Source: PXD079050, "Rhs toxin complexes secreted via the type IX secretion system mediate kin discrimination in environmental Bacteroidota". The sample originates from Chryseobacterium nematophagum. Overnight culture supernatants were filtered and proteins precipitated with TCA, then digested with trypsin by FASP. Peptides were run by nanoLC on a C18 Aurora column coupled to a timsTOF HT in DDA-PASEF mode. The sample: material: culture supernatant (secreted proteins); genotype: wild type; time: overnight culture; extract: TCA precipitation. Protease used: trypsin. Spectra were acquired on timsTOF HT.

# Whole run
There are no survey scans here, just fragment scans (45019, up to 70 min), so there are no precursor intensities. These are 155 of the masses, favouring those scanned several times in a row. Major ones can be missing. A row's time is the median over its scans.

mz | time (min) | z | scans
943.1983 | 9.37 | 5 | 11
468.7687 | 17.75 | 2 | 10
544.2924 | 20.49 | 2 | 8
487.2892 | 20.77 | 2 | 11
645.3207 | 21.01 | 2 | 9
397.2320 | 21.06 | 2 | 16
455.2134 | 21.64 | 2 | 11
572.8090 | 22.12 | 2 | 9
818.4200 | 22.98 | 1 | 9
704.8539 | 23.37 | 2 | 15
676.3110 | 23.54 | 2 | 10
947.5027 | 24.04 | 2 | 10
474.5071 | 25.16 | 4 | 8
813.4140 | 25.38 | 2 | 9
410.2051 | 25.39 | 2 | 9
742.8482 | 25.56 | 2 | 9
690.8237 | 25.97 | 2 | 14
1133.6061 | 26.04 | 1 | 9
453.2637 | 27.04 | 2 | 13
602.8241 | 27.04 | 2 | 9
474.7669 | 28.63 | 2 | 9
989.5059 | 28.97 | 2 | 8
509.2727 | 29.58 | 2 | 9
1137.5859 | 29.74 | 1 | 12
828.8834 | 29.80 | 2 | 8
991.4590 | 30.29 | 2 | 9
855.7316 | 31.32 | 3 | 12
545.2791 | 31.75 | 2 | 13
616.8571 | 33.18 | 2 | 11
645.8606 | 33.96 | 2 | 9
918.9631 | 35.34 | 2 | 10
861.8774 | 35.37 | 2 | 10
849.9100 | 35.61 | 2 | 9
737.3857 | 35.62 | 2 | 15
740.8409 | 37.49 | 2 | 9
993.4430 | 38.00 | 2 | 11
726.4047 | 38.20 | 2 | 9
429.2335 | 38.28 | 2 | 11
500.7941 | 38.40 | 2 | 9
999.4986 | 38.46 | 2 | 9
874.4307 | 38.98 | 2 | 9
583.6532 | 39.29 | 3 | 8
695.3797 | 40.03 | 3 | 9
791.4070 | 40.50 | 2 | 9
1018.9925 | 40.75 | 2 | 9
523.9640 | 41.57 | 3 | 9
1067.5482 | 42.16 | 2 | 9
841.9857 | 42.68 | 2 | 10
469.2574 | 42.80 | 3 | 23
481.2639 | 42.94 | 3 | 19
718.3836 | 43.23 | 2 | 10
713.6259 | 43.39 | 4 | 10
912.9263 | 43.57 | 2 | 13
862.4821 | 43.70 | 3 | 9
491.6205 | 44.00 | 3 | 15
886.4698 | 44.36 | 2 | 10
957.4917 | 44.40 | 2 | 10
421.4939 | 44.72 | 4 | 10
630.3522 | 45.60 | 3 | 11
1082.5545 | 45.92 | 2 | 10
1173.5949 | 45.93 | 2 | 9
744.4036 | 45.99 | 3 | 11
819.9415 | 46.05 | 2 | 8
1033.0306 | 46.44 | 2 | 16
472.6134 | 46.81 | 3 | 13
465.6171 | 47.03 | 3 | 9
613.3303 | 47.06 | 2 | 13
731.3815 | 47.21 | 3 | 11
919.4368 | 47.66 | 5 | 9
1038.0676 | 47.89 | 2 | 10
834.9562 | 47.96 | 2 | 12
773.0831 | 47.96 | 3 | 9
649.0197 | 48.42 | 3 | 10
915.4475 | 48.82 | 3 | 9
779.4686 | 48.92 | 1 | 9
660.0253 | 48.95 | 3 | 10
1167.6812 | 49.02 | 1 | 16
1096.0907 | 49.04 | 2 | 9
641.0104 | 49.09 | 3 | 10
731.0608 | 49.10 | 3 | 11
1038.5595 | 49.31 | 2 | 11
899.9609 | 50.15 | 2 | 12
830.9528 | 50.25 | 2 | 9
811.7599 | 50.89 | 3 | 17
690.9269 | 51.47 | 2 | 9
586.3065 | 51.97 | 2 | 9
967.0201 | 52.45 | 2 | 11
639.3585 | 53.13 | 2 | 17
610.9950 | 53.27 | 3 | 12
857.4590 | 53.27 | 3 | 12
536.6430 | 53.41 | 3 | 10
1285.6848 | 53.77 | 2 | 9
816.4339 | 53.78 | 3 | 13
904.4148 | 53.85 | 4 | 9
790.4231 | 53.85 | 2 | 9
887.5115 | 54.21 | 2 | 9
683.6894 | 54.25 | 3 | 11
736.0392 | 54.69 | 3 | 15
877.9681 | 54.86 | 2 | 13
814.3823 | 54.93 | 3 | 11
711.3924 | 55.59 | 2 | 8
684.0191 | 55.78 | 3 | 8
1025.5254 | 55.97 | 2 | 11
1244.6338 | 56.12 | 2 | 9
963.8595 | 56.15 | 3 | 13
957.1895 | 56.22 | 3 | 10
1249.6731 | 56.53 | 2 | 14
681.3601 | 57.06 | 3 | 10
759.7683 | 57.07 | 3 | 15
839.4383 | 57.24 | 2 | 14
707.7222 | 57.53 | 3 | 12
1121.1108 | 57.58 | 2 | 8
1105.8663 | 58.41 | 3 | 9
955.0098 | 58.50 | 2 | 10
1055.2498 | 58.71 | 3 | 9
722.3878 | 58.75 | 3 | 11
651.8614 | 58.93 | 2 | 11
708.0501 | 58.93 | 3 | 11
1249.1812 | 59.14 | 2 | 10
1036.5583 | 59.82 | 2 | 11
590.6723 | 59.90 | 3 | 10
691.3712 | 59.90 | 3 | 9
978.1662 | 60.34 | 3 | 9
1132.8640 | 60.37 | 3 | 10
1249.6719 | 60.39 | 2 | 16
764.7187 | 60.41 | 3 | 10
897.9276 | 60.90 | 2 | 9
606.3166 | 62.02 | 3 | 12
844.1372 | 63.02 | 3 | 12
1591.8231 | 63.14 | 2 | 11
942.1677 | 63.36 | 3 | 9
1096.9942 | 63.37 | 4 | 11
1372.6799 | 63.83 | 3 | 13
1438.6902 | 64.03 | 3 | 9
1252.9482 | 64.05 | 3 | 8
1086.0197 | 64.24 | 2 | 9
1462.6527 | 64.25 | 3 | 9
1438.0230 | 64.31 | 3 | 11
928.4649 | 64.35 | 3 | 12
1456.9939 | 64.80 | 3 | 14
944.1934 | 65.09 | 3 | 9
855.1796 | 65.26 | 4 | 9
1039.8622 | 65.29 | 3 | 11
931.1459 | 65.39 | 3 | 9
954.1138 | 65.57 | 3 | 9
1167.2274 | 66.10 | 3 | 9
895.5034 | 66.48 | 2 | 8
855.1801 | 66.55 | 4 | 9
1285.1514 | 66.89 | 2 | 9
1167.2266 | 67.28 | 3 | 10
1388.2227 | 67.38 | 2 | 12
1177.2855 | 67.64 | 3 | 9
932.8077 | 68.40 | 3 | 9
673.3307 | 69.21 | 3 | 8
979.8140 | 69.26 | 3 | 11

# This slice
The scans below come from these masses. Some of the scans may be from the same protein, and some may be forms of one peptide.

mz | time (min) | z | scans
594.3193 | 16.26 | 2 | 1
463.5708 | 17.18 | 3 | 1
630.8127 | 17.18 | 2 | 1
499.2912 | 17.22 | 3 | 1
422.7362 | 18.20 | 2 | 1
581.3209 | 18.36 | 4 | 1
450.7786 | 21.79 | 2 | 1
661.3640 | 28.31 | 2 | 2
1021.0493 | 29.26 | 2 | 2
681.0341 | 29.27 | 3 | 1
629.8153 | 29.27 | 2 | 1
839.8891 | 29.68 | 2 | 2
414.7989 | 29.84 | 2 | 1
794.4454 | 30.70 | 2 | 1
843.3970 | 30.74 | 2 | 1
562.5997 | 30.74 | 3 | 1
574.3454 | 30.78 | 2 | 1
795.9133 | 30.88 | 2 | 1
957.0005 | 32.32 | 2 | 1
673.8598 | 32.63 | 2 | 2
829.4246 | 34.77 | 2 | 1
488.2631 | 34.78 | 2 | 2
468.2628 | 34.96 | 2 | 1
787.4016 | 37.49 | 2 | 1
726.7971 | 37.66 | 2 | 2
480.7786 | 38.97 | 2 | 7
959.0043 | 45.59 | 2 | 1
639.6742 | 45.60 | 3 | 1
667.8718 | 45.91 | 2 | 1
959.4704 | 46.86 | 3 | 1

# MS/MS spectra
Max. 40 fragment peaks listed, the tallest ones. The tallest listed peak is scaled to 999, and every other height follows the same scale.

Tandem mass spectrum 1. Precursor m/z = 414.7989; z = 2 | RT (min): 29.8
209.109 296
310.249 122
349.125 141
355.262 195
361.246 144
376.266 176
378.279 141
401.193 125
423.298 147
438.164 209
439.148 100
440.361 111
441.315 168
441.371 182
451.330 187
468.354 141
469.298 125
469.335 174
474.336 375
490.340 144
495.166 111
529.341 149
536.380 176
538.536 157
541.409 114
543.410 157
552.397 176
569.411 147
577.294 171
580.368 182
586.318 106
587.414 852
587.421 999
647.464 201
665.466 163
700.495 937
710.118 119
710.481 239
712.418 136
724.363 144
Top hit: KIILTLK [80%]
Assigned peaks: 361.25: y3, 474.34: y4, 587.41: y5, 700.50: y6, 468.35: b4, 569.41: b5, 451.33: b4-NH3, 665.47: b6-NH3, 440.36: a4, 541.41: a5

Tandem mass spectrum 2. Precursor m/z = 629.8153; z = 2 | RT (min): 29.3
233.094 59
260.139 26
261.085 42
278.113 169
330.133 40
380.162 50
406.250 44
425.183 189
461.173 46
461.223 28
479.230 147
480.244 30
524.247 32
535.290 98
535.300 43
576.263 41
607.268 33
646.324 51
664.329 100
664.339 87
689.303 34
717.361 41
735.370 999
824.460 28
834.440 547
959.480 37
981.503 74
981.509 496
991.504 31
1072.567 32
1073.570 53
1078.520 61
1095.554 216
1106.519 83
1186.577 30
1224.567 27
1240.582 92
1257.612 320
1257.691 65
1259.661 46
Top hit: YNFVAEEMKK [99%]
Assigned peaks: 406.25: y3, 535.29: y4, 664.33: y5, 735.37: y6, 834.44: y7, 981.51: y8, 1095.55: y9, 278.11: b2, 425.18: b3, 524.25: b4, 646.32: y5-H2O, 717.36: y6-H2O, 1078.52: y9-NH3, 261.09: b2-NH3, 461.17: internal AEEM

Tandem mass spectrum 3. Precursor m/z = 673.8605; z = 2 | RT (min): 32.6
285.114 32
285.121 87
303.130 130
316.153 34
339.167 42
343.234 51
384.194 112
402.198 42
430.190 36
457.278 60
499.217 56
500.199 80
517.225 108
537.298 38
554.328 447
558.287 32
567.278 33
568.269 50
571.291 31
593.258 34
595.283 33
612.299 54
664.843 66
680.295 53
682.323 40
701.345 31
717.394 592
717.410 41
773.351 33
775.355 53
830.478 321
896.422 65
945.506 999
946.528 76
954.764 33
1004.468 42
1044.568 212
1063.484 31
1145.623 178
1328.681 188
Top hit: SNTVDIYPNPVK [90%]
Assigned peaks: 343.23: y3, 457.28: y4, 554.33: y5, 717.39: y6, 830.48: y7, 945.51: y8, 1044.57: y9, 1145.62: y10, 303.13: b3, 402.20: b4, 517.23: b5, 1004.47: b9, 537.30: y5-NH3, 285.12: b3-H2O, 499.22: b5-H2O, 500.20: b5-NH3, 612.30: b6-H2O, 775.36: b7-H2O, 664.84: prec-H2O++, 316.15: internal TVD, 430.19: internal NTVD

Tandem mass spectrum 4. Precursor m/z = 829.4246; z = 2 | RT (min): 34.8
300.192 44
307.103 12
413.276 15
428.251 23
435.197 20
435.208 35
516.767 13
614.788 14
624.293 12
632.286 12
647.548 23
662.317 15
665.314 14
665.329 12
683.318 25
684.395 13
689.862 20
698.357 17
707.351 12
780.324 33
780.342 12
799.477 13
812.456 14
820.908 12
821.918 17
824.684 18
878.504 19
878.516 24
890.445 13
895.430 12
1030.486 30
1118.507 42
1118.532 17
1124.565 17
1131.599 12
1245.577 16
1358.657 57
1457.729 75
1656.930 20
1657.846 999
Top hit: SIVLQSHLDMVC(cam)QK [99%]
Assigned peaks: 435.20: y3, 665.31: y5, 780.34: y6, 1030.49: y8, 1245.58: y10, 1358.66: y11, 1457.73: y12, 300.19: b3, 413.28: b4, 878.50: b8, 1124.57: b10, 820.91: prec-NH3++, 1657.85: prec

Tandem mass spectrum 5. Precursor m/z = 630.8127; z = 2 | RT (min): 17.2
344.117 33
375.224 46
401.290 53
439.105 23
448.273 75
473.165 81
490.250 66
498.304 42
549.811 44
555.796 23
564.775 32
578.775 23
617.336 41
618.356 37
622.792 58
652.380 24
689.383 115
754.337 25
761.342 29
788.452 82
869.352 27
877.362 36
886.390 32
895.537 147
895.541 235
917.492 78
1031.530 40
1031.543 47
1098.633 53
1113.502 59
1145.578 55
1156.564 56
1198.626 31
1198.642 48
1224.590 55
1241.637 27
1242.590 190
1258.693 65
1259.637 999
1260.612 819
Top hit: DNNEVAKDVEK [99%]
Assigned peaks: 375.22: y3, 490.25: y4, 689.38: y6, 788.45: y7, 917.49: y8, 1031.54: y9, 1145.58: y10, 344.12: b3, 473.17: b4, 886.39: b8, 564.78: y10-NH3++, 754.34: b7-NH3, 1260.61: prec

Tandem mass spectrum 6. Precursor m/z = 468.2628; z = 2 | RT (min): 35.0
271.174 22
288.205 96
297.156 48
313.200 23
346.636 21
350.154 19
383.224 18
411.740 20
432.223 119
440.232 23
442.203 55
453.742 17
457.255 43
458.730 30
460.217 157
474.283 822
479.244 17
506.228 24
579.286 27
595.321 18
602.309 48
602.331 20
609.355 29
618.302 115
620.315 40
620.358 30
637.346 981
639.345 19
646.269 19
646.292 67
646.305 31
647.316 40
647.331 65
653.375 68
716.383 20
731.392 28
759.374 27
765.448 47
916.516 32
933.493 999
Top hit: unassigned

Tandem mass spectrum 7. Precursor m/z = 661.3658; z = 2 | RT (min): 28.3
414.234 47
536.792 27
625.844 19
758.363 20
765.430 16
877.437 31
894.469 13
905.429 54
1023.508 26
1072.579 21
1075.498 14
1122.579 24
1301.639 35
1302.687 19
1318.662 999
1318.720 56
Top hit: AKVEELNSIYR [90%]
Assigned peaks: 765.43: y6, 894.47: y7, 1023.51: y8, 1122.58: y9, 625.84: y10++, 877.44: y7-NH3

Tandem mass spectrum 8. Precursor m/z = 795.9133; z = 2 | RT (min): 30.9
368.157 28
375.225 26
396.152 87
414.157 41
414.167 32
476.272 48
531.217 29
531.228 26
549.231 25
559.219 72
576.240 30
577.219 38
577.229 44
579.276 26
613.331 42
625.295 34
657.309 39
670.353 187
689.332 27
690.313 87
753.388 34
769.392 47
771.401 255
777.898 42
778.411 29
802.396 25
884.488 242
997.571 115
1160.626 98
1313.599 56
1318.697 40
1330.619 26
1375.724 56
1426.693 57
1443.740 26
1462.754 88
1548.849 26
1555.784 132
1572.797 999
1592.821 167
Top hit: QSGGTYLLTGHTDIK [99%]
Assigned peaks: 375.23: y3, 476.27: y4, 613.33: y5, 670.35: y6, 771.40: y7, 884.49: y8, 997.57: y9, 1160.63: y10, 1318.70: y12, 1375.72: y13, 1462.75: y14, 753.39: y7-H2O, 576.24: b6-H2O, 577.23: b6-NH3, 689.33: b7-H2O, 690.31: b7-NH3, 657.31: b13-H2O++, 1426.69: b14-H2O

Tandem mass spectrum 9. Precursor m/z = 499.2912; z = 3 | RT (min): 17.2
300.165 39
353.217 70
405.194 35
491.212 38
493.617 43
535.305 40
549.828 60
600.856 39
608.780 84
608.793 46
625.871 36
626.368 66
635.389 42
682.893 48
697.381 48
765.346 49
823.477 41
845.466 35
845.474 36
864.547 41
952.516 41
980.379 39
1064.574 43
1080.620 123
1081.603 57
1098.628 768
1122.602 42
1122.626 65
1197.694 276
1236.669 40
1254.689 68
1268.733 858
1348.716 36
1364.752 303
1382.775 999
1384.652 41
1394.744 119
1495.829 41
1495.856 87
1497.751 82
Top hit: LNAVPRPSKKEEK [99%]
Assigned peaks: 405.19: y3, 845.47: y7, 1098.63: y9, 1197.69: y10, 1268.73: y11, 1382.78: y12, 1080.62: y9-H2O, 1081.60: y9-NH3, 493.62: prec-NH3+++, 1495.86: prec

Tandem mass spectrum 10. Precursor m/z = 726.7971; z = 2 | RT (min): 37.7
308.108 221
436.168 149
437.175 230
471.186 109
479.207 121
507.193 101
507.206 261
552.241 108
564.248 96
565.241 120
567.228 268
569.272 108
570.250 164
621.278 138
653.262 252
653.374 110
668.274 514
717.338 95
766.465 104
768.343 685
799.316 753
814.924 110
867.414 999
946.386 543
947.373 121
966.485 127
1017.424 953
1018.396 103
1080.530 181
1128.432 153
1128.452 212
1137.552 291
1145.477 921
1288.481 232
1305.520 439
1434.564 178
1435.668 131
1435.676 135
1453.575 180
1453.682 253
Top hit: FC(cam)QAFMTEMC(cam)K [99%]
Assigned peaks: 567.23: y4, 668.27: y5, 799.32: y6, 946.39: y7, 1017.42: y8, 1145.48: y9, 1305.52: y10, 653.26: y10++, 308.11: b2, 436.17: b3, 507.21: b4, 1128.45: y9-NH3, 564.25: y9-H2O++, 1128.43: b9-H2O, 1288.48: b10-H2O, 479.21: a4

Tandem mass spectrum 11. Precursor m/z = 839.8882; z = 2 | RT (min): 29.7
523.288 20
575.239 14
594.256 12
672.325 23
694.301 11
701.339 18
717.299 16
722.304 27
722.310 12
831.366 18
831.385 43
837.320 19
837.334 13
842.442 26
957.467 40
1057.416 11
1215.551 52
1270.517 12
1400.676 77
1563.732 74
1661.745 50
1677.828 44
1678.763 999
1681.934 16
Top hit: DYGKEEDGYVNYVK [99%]
Assigned peaks: 523.29: y4, 842.44: y7, 957.47: y8, 1215.55: y10, 672.33: y11++, 1400.68: y12, 1563.73: y13, 722.30: b6, 837.32: b7, 1057.42: b9, 1270.52: b11, 717.30: b12++, 575.24: b5-H2O, 694.30: a6, 831.37: prec-NH3++, 1678.76: prec

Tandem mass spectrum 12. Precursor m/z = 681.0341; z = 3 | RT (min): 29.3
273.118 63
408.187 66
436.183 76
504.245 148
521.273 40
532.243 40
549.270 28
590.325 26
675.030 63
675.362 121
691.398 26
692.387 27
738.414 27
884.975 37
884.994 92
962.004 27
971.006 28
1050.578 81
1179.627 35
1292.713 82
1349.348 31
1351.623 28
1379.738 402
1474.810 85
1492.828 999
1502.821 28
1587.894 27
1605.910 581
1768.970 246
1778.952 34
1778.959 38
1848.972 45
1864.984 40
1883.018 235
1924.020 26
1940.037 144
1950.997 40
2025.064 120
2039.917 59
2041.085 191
Top hit: TGNYIISIETEKQTTSKK [99%]
Assigned peaks: 692.39: y6, 1050.58: y9, 1179.63: y10, 590.33: y10++, 1292.71: y11, 1379.74: y12, 1492.83: y13, 1605.91: y14, 1768.97: y15, 884.99: y15++, 1883.02: y16, 1940.04: y17, 273.12: b3, 436.18: b4, 549.27: b5, 675.36: b12++, 1474.81: y13-H2O, 738.41: y13-NH3++, 1587.89: y14-H2O, 1864.98: y16-H2O, 962.00: y17-NH3++, 532.24: b5-NH3, 408.19: a4, 521.27: a5, 675.03: prec-H2O+++, 2041.09: prec

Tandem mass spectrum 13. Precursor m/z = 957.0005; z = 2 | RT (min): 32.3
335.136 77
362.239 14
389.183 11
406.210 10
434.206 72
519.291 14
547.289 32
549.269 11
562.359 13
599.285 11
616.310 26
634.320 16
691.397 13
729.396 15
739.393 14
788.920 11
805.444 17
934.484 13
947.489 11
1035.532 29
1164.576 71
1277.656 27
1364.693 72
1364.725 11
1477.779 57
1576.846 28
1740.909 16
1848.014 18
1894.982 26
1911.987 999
Top hit: TGNYIISIETEKQTTSK [60%]
Assigned peaks: 1364.73: y12, 549.27: b5, 1477.78: b13, 739.39: b13++

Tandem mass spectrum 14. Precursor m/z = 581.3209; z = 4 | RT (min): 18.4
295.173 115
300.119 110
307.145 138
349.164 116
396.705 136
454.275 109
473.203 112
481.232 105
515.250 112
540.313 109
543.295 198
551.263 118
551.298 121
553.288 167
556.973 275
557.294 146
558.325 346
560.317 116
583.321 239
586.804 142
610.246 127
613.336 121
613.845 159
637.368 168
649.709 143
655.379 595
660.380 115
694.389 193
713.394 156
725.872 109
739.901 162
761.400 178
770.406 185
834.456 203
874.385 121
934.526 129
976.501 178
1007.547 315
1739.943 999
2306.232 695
Top hit: KDNPKPEVVKSETSKPAATAPK [90%]
Assigned peaks: 558.33: y6, 655.38: y7, 1739.94: y17, 934.53: y18++, 583.32: b5, 1007.55: b9, 770.41: b14++, 834.46: b15++, 540.31: y6-H2O, 637.37: y7-H2O, 396.71: b7-NH3++, 761.40: b14-H2O++

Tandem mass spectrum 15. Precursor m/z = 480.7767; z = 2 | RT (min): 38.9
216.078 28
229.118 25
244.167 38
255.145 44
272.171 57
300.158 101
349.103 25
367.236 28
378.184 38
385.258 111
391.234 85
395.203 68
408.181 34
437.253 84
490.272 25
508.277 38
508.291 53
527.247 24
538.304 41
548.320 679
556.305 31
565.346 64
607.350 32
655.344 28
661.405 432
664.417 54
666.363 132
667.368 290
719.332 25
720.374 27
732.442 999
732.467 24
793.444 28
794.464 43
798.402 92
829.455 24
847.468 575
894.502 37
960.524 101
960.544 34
Top hit: no reliable match
Some peaks fit a peptide that may have been co-isolated: KEHLVEATNTEVKVYR [z=4] - 395.20: b3, 437.25: y3, 508.29: b4, 565.35: y4, 664.42: y5, 894.50: y7

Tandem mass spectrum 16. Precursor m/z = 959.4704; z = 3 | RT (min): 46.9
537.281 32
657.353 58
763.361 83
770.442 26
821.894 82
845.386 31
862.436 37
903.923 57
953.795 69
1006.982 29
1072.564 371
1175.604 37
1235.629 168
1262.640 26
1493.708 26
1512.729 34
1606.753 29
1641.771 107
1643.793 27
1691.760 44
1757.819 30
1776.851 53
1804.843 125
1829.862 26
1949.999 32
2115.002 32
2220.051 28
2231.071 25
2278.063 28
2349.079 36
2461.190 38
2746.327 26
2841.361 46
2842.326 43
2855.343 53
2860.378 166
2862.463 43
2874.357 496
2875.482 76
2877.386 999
Top hit: SDNKVILNYAGSSYEYPIVDSTIGDR [90%]
Assigned peaks: 763.36: y7, 862.44: y8, 1072.56: y10, 1235.63: y11, 1829.86: y17, 2220.05: y20, 657.35: b6, 770.44: b7, 1175.60: b11, 1262.64: b12, 1512.73: b14, 1641.77: b15, 1804.84: b16, 1776.85: a16, 953.80: prec-NH3+++

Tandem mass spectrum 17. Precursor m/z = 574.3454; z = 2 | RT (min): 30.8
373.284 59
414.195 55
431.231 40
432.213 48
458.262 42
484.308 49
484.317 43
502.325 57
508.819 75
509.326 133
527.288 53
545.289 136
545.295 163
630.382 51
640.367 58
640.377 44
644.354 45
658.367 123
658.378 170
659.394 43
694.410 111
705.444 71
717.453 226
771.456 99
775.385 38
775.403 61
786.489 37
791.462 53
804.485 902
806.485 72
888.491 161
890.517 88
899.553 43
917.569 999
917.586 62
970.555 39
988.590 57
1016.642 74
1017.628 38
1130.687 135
Top hit: MVISSKEILK [99%]
Assigned peaks: 373.28: y3, 502.33: y4, 717.45: y6, 804.49: y7, 917.57: y8, 1016.64: y9, 508.82: y9++, 431.23: b4, 775.40: b7, 888.49: b8, 484.32: y4-H2O, 899.55: y8-H2O, 432.21: internal SSKE, 458.26: internal SKEI

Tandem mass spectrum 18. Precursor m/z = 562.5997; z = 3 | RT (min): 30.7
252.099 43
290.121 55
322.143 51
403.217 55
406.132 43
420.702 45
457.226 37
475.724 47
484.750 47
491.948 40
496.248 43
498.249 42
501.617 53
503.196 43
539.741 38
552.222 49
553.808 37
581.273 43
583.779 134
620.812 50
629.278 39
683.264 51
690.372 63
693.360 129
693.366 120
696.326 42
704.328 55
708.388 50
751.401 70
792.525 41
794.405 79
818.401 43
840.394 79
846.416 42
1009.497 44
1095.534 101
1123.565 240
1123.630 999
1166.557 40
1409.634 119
Top hit: YIENASEWSAMEKK [90%]
Assigned peaks: 693.36: y6, 1166.56: y10, 583.78: y10++, 1409.63: y12, 539.74: y9-NH3++

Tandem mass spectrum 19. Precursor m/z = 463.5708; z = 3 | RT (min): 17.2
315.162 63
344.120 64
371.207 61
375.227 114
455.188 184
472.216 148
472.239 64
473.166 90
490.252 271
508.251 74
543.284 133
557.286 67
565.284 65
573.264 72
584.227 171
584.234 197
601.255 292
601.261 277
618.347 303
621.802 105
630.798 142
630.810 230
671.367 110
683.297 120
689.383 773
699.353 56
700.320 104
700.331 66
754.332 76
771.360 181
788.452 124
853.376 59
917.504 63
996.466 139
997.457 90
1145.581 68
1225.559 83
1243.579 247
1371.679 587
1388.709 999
Relative to scan 5, this peptide measures about 128.08 Da heavier. Recurring here: that scan's y3, y4, y6, y7, y8 and y10. Shifted by that mass: that scan's b4 to 601.26 (b5 here).
Top hit: KDNNEVAKDVEK [99%]
Assigned peaks: 375.23: y3, 490.25: y4, 618.35: y5, 689.38: y6, 788.45: y7, 917.50: y8, 1145.58: y10, 630.81: y11++, 472.22: b4, 601.26: b5, 700.33: b6, 771.36: b7, 557.29: b10++, 621.80: b11++, 472.24: y4-H2O, 671.37: y6-H2O, 1243.58: y11-NH3, 455.19: b4-NH3, 584.23: b5-NH3, 683.30: b6-NH3, 754.33: b7-NH3, 996.47: b9-H2O, 997.46: b9-NH3, 1225.56: b11-NH3, 573.26: a5, 1388.71: prec, 344.12: internal DNN, 473.17: internal DNNE

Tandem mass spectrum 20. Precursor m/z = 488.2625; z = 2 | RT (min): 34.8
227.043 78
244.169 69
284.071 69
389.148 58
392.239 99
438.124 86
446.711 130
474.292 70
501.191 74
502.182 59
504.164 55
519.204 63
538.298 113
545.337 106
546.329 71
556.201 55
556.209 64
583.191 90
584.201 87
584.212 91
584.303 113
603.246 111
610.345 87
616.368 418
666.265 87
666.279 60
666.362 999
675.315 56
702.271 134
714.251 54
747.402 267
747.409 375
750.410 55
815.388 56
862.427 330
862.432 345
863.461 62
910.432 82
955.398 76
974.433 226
Top hit: LDMAADVIK [99%]
Assigned peaks: 474.29: y4, 545.34: y5, 616.37: y6, 747.41: y7, 862.43: y8, 389.15: internal DMAA

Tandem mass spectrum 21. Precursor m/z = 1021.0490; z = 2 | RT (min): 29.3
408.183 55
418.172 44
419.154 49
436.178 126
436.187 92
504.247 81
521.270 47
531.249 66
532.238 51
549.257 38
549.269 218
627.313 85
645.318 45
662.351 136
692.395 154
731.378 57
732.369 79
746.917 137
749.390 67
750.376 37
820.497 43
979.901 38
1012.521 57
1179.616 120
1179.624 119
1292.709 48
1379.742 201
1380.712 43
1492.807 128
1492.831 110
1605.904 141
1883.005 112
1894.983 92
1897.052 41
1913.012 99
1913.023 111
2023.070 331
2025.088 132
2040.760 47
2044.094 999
Same neutral mass as scan 12, at another charge and at about the same time. The peaks in common include scan 12's b5, y6, y10, y11, y12, y13, y14 and y16.
Top hit: TGNYIISIETEKQTTSKK [99%]
Assigned peaks: 692.40: y6, 820.50: y7, 1179.62: y10, 1292.71: y11, 1379.74: y12, 1492.83: y13, 746.92: y13++, 1605.90: y14, 1883.01: y16, 436.19: b4, 549.27: b5, 662.35: b6, 749.39: b7, 1894.98: b17, 418.17: b4-H2O, 419.15: b4-NH3, 531.25: b5-H2O, 532.24: b5-NH3, 645.32: b6-NH3, 731.38: b7-H2O, 732.37: b7-NH3, 521.27: a5, 1012.52: prec-NH3++

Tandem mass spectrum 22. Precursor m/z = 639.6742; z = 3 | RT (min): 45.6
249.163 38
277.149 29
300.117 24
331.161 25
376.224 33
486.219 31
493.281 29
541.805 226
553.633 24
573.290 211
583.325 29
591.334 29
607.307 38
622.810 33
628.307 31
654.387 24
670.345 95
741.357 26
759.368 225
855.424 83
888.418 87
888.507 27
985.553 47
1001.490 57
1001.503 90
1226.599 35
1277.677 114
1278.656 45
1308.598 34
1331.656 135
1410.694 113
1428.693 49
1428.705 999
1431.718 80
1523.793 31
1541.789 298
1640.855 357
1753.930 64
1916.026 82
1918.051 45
Top hit: YIVLPSDKLEWPEEAK [99%]
Assigned peaks: 573.29: y5, 759.37: y6, 888.42: y7, 1001.49: y8, 622.81: y10++, 1331.66: y11, 1428.71: y12, 1541.79: y13, 1640.86: y14, 1753.93: y15, 277.15: b2, 376.22: b3, 741.36: y6-H2O, 1226.60: y10-H2O, 1410.69: y12-H2O, 1523.79: y13-H2O, 249.16: a2, 300.12: internal PSD, 331.16: internal SDK, 670.35: internal PSDKLE

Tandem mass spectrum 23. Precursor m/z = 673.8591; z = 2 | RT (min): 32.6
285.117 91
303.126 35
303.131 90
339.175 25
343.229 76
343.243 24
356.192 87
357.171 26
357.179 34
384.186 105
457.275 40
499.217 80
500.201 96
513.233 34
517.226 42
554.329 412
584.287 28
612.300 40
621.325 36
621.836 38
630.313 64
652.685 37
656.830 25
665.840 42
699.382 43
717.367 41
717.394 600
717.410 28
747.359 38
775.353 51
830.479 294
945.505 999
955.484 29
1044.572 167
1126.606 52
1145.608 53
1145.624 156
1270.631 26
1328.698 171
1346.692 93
Same precursor as scan 3 and at about the same time. The peaks in common include scan 3's b5, y4, y5, y6, y7, y8, y9 and y10.
Top hit: SNTVDIYPNPVK [99%]
Assigned peaks: 457.28: y4, 554.33: y5, 717.39: y6, 830.48: y7, 945.51: y8, 1044.57: y9, 1145.62: y10, 303.13: b3, 517.23: b5, 630.31: b6, 621.33: y11-H2O++, 285.12: b3-H2O, 384.19: b4-H2O, 499.22: b5-H2O, 500.20: b5-NH3, 612.30: b6-H2O, 1346.69: prec

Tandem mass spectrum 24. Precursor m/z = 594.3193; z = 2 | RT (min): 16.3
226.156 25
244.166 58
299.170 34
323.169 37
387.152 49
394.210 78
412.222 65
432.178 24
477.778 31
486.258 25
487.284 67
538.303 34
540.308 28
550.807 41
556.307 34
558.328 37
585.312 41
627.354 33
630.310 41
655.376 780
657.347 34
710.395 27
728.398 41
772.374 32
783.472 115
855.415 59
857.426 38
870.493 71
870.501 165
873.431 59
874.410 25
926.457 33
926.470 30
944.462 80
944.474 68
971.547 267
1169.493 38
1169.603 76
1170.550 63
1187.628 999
Top hit: SETSKPAATAPK [99%]
Assigned peaks: 244.17: y2, 487.28: y5, 558.33: y6, 655.38: y7, 783.47: y8, 870.50: y9, 971.55: y10, 550.81: y11++, 630.31: b6, 772.37: b8, 873.43: b9, 944.47: b10, 226.16: y2-H2O, 540.31: y6-H2O, 387.15: b4-H2O, 855.42: b9-H2O, 926.46: b10-H2O, 585.31: prec-H2O++, 1187.63: prec, 412.22: internal PAATA

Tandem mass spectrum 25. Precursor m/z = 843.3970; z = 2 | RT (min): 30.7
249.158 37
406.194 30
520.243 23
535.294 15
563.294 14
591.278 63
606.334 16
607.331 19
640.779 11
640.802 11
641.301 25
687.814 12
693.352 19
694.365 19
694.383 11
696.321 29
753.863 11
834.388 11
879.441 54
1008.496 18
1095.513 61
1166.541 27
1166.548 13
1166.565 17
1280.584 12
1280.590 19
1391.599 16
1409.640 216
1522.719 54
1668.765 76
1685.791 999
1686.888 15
Same neutral mass as scan 18, at another charge and at about the same time. Recurring here: scan 18's y6, y10 and y12.
Top hit: YIENASEWSAMEKK [99%]
Assigned peaks: 535.29: y4, 606.33: y5, 693.35: y6, 879.44: y7, 1008.50: y8, 1095.51: y9, 1166.55: y10, 1280.59: y11, 640.80: y11++, 1409.64: y12, 1522.72: y13, 406.19: b3, 520.24: b4, 591.28: b5, 1391.60: y12-H2O, 696.32: y12-H2O++, 249.16: a2, 834.39: prec-H2O++, 1685.79: prec

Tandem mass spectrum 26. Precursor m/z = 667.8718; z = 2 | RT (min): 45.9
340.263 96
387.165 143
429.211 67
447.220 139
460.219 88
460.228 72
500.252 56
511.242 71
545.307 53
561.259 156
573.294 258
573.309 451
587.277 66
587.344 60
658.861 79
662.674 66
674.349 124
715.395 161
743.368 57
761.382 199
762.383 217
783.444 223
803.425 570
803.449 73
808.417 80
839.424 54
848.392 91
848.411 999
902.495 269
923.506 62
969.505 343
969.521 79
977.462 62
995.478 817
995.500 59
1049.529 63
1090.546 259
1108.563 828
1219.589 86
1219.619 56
Top hit: LILFSSLNGNEK [99%]
Assigned peaks: 447.22: y4, 561.26: y5, 674.35: y6, 761.38: y7, 848.41: y8, 995.48: y9, 1108.56: y10, 340.26: b3, 429.21: y4-H2O, 743.37: y7-H2O, 977.46: y9-H2O, 1090.55: y10-H2O, 658.86: prec-H2O++

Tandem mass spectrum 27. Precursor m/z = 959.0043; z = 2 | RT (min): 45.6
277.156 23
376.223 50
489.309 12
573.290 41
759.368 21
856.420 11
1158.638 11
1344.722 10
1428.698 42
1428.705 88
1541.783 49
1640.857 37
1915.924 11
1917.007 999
Same neutral mass as scan 22, in a different charge state and at about the same time. Recurring here: scan 22's b2, b3, y5, y6, y12, y13 and y14.
Top hit: YIVLPSDKLEWPEEAK [90%]
Assigned peaks: 573.29: y5, 759.37: y6, 1428.70: y12, 1541.78: y13, 1640.86: y14, 277.16: b2, 376.22: b3, 489.31: b4, 1158.64: b10, 1344.72: b11, 1917.01: prec

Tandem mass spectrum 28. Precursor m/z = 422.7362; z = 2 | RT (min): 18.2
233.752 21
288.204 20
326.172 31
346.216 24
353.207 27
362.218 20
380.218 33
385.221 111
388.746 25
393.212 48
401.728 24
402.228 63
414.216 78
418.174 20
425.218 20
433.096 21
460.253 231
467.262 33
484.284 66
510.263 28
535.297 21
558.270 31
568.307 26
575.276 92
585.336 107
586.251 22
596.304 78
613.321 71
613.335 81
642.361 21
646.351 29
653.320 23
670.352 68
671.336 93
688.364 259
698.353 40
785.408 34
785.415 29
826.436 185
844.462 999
Top hit: RIDVEGR [99%]
Assigned peaks: 460.25: y4, 575.28: y5, 688.36: y6, 385.22: b3, 484.28: b4, 613.34: b5, 670.35: b6, 671.34: y6-NH3, 467.26: b4-NH3, 596.30: b5-NH3, 653.32: b6-NH3, 585.34: a5, 642.36: a6, 844.46: prec

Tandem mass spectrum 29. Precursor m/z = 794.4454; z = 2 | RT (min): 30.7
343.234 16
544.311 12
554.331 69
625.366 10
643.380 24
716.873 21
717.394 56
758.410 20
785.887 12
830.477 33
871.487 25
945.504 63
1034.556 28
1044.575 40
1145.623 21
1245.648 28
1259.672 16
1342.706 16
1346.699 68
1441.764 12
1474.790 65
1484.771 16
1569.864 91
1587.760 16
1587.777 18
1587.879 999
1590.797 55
Against scan 3, the neutral mass is about 241.17 Da heavier. The peaks in common include scan 3's y3, y5, y6, y7, y8, y9 and y10. Shifted by that mass: scan 3's b3 to 544.31 (b5 here), b4 to 643.38 (b6 here), b5 to 758.41 (b7 here), b9 to 1245.65 (b11 here).
Top hit: LKSNTVDIYPNPVK [99%]
Assigned peaks: 343.23: y3, 554.33: y5, 717.39: y6, 830.48: y7, 945.50: y8, 1044.58: y9, 1145.62: y10, 1259.67: y11, 1346.70: y12, 1474.79: y13, 544.31: b5, 643.38: b6, 758.41: b7, 871.49: b8, 1034.56: b9, 1245.65: b11, 1342.71: b12, 1441.76: b13, 625.37: b6-H2O, 1587.88: prec

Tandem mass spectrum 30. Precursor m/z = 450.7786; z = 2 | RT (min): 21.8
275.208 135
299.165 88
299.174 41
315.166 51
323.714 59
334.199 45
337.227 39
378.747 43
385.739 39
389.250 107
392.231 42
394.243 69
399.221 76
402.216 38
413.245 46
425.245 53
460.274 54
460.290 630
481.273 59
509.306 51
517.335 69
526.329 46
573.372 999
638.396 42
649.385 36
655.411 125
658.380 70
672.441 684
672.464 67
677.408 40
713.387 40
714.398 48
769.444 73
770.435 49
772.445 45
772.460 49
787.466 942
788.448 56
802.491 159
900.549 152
Top hit: LDVLANKK [99%]
Assigned peaks: 275.21: y2, 389.25: y3, 460.29: y4, 573.37: y5, 672.44: y6, 787.47: y7, 655.41: y6-NH3, 770.44: y7-NH3, 900.55: prec, 299.17: internal LAN, 399.22: internal DVLA

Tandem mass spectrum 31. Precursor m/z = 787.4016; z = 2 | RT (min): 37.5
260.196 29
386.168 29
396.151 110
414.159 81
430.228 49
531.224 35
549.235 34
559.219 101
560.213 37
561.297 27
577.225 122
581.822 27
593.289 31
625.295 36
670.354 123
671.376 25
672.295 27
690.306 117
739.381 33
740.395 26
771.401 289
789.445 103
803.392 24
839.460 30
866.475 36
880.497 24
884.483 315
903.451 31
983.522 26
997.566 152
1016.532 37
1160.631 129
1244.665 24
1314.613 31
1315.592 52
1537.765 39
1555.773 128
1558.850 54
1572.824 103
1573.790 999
Relative to scan 8, this peptide measures about 17.02 Da lighter. The peaks in common include scan 8's y6, y7, y8, y9 and y10.
Top hit: (pyro)-QSGGTYLLTGHTDIK [90%]
Assigned peaks: 260.20: y2, 670.35: y6, 771.40: y7, 884.48: y8, 997.57: y9, 1160.63: y10, 414.16: b5, 577.23: b6, 690.31: b7, 803.39: b8, 866.48: y8-H2O, 396.15: b5-H2O, 559.22: b6-H2O, 672.30: b7-H2O, 386.17: a5, 1573.79: prec

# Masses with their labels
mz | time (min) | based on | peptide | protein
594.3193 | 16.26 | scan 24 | SETSKPAATAPK | PASTA domain-containing protein (A0A3M7LE94)
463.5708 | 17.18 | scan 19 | KDNNEVAKDVEK | OmpA family protein (A0A3M7L6P6)
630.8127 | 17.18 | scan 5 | DNNEVAKDVEK | OmpA family protein (A0A3M7L6P6)
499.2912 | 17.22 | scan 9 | LNAVPRPSKKEEK | Cytosol non-specific dipeptidase (A0A3M7L834)
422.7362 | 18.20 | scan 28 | RIDVEGR | OmpA family protein (A0A3M7L6P6)
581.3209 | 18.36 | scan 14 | KDNPKPEVVKSETSKPAATAPK | PASTA domain-containing protein (A0A3M7LE94)
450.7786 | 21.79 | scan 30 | LDVLANKK | OmpA family protein (A0A3M7L6P6)
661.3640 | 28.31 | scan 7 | AKVEELNSIYR | PASTA domain-containing protein (A0A3M7LE94)
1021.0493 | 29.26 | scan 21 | TGNYIISIETEKQTTSKK | T9SS C-terminal target domain-containing protein (A0A3M7L7R4)
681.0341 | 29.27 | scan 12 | TGNYIISIETEKQTTSKK | T9SS C-terminal target domain-containing protein (A0A3M7L7R4)
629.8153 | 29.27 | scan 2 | YNFVAEEMKK | Citrate synthase (A0A3M7LG39)
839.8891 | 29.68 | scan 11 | DYGKEEDGYVNYVK | Glutamate dehydrogenase (A0A3M7LH66)
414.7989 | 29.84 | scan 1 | KIILTLK (uncertain) | Cytosol non-specific dipeptidase (A0A3M7L834), if the peptide is right
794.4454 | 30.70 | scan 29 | LKSNTVDIYPNPVK | T9SS C-terminal target domain-containing protein (A0A3M7L7R4)
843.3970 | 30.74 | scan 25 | YIENASEWSAMEKK | OmpA family protein (A0A3M7L6P6)
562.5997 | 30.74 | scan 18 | YIENASEWSAMEKK | OmpA family protein (A0A3M7L6P6)
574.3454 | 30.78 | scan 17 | MVISSKEILK | T9SS C-terminal target domain-containing protein (A0A3M7L7R4)
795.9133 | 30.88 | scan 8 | QSGGTYLLTGHTDIK | OmpA family protein (A0A3M7L6P6)
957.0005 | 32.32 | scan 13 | TGNYIISIETEKQTTSK (uncertain) | T9SS C-terminal target domain-containing protein (A0A3M7L7R4), if the peptide is right
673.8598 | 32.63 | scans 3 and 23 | SNTVDIYPNPVK | T9SS C-terminal target domain-containing protein (A0A3M7L7R4)
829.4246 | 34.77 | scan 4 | SIVLQSHLDMVC(cam)QK | Cytosol non-specific dipeptidase (A0A3M7L834)
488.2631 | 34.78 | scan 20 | LDMAADVIK | OmpA family protein (A0A3M7L6P6)
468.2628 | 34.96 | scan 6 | unassigned | -
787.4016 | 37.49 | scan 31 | (pyro)-QSGGTYLLTGHTDIK | OmpA family protein (A0A3M7L6P6)
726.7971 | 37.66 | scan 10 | FC(cam)QAFMTEMC(cam)K | Glutamate dehydrogenase (A0A3M7LH66)
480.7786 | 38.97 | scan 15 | unassigned | -
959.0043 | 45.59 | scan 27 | YIVLPSDKLEWPEEAK | Uncharacterized protein (A0A3M7LCN5)
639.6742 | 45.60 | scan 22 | YIVLPSDKLEWPEEAK | Uncharacterized protein (A0A3M7LCN5)
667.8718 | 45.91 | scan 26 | LILFSSLNGNEK | T9SS C-terminal target domain-containing protein (A0A3M7L7R4)
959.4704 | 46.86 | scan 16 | SDNKVILNYAGSSYEYPIVDSTIGDR | Citrate synthase (A0A3M7LG39)

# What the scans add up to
- Scans 2 and 16: 2 peptides of Citrate synthase (D1632_04080, A0A3M7LG39). These scans cover residues 2-27 and 111-120 of its 428 residues.
- Scans 3, 12, 17, 21, 23, 26 and 29: 5 peptides of T9SS C-terminal target domain-containing protein (D1632_13705, A0A3M7L7R4). These scans cover residues 187-200, 203-212, 223-234 and 243-260 of its 264 residues. Scan 13 may belong here too.
- Scans 4 and 9: 2 peptides of Cytosol non-specific dipeptidase (D1632_15225, A0A3M7L834). These scans cover residues 18-30 and 69-82 of its 481 residues. Scan 1 may belong here too.
- Scans 5, 8, 18, 19, 20, 25, 28, 30 and 31: 7 peptides of OmpA family protein (D1632_16265, A0A3M7L6P6). These scans cover residues 216-222, 285-292, 362-373, 395-418 and 480-493 of its 518 residues.
- Scans 7, 14 and 24: 3 peptides of PASTA domain-containing protein (D1632_05105, A0A3M7LE94). These scans cover residues 254-264 and 301-322 of its 358 residues.
- Scans 10 and 11: 2 peptides of Glutamate dehydrogenase (D1632_02655, A0A3M7LH66). These scans cover residues 149-159 and 419-432 of its 452 residues.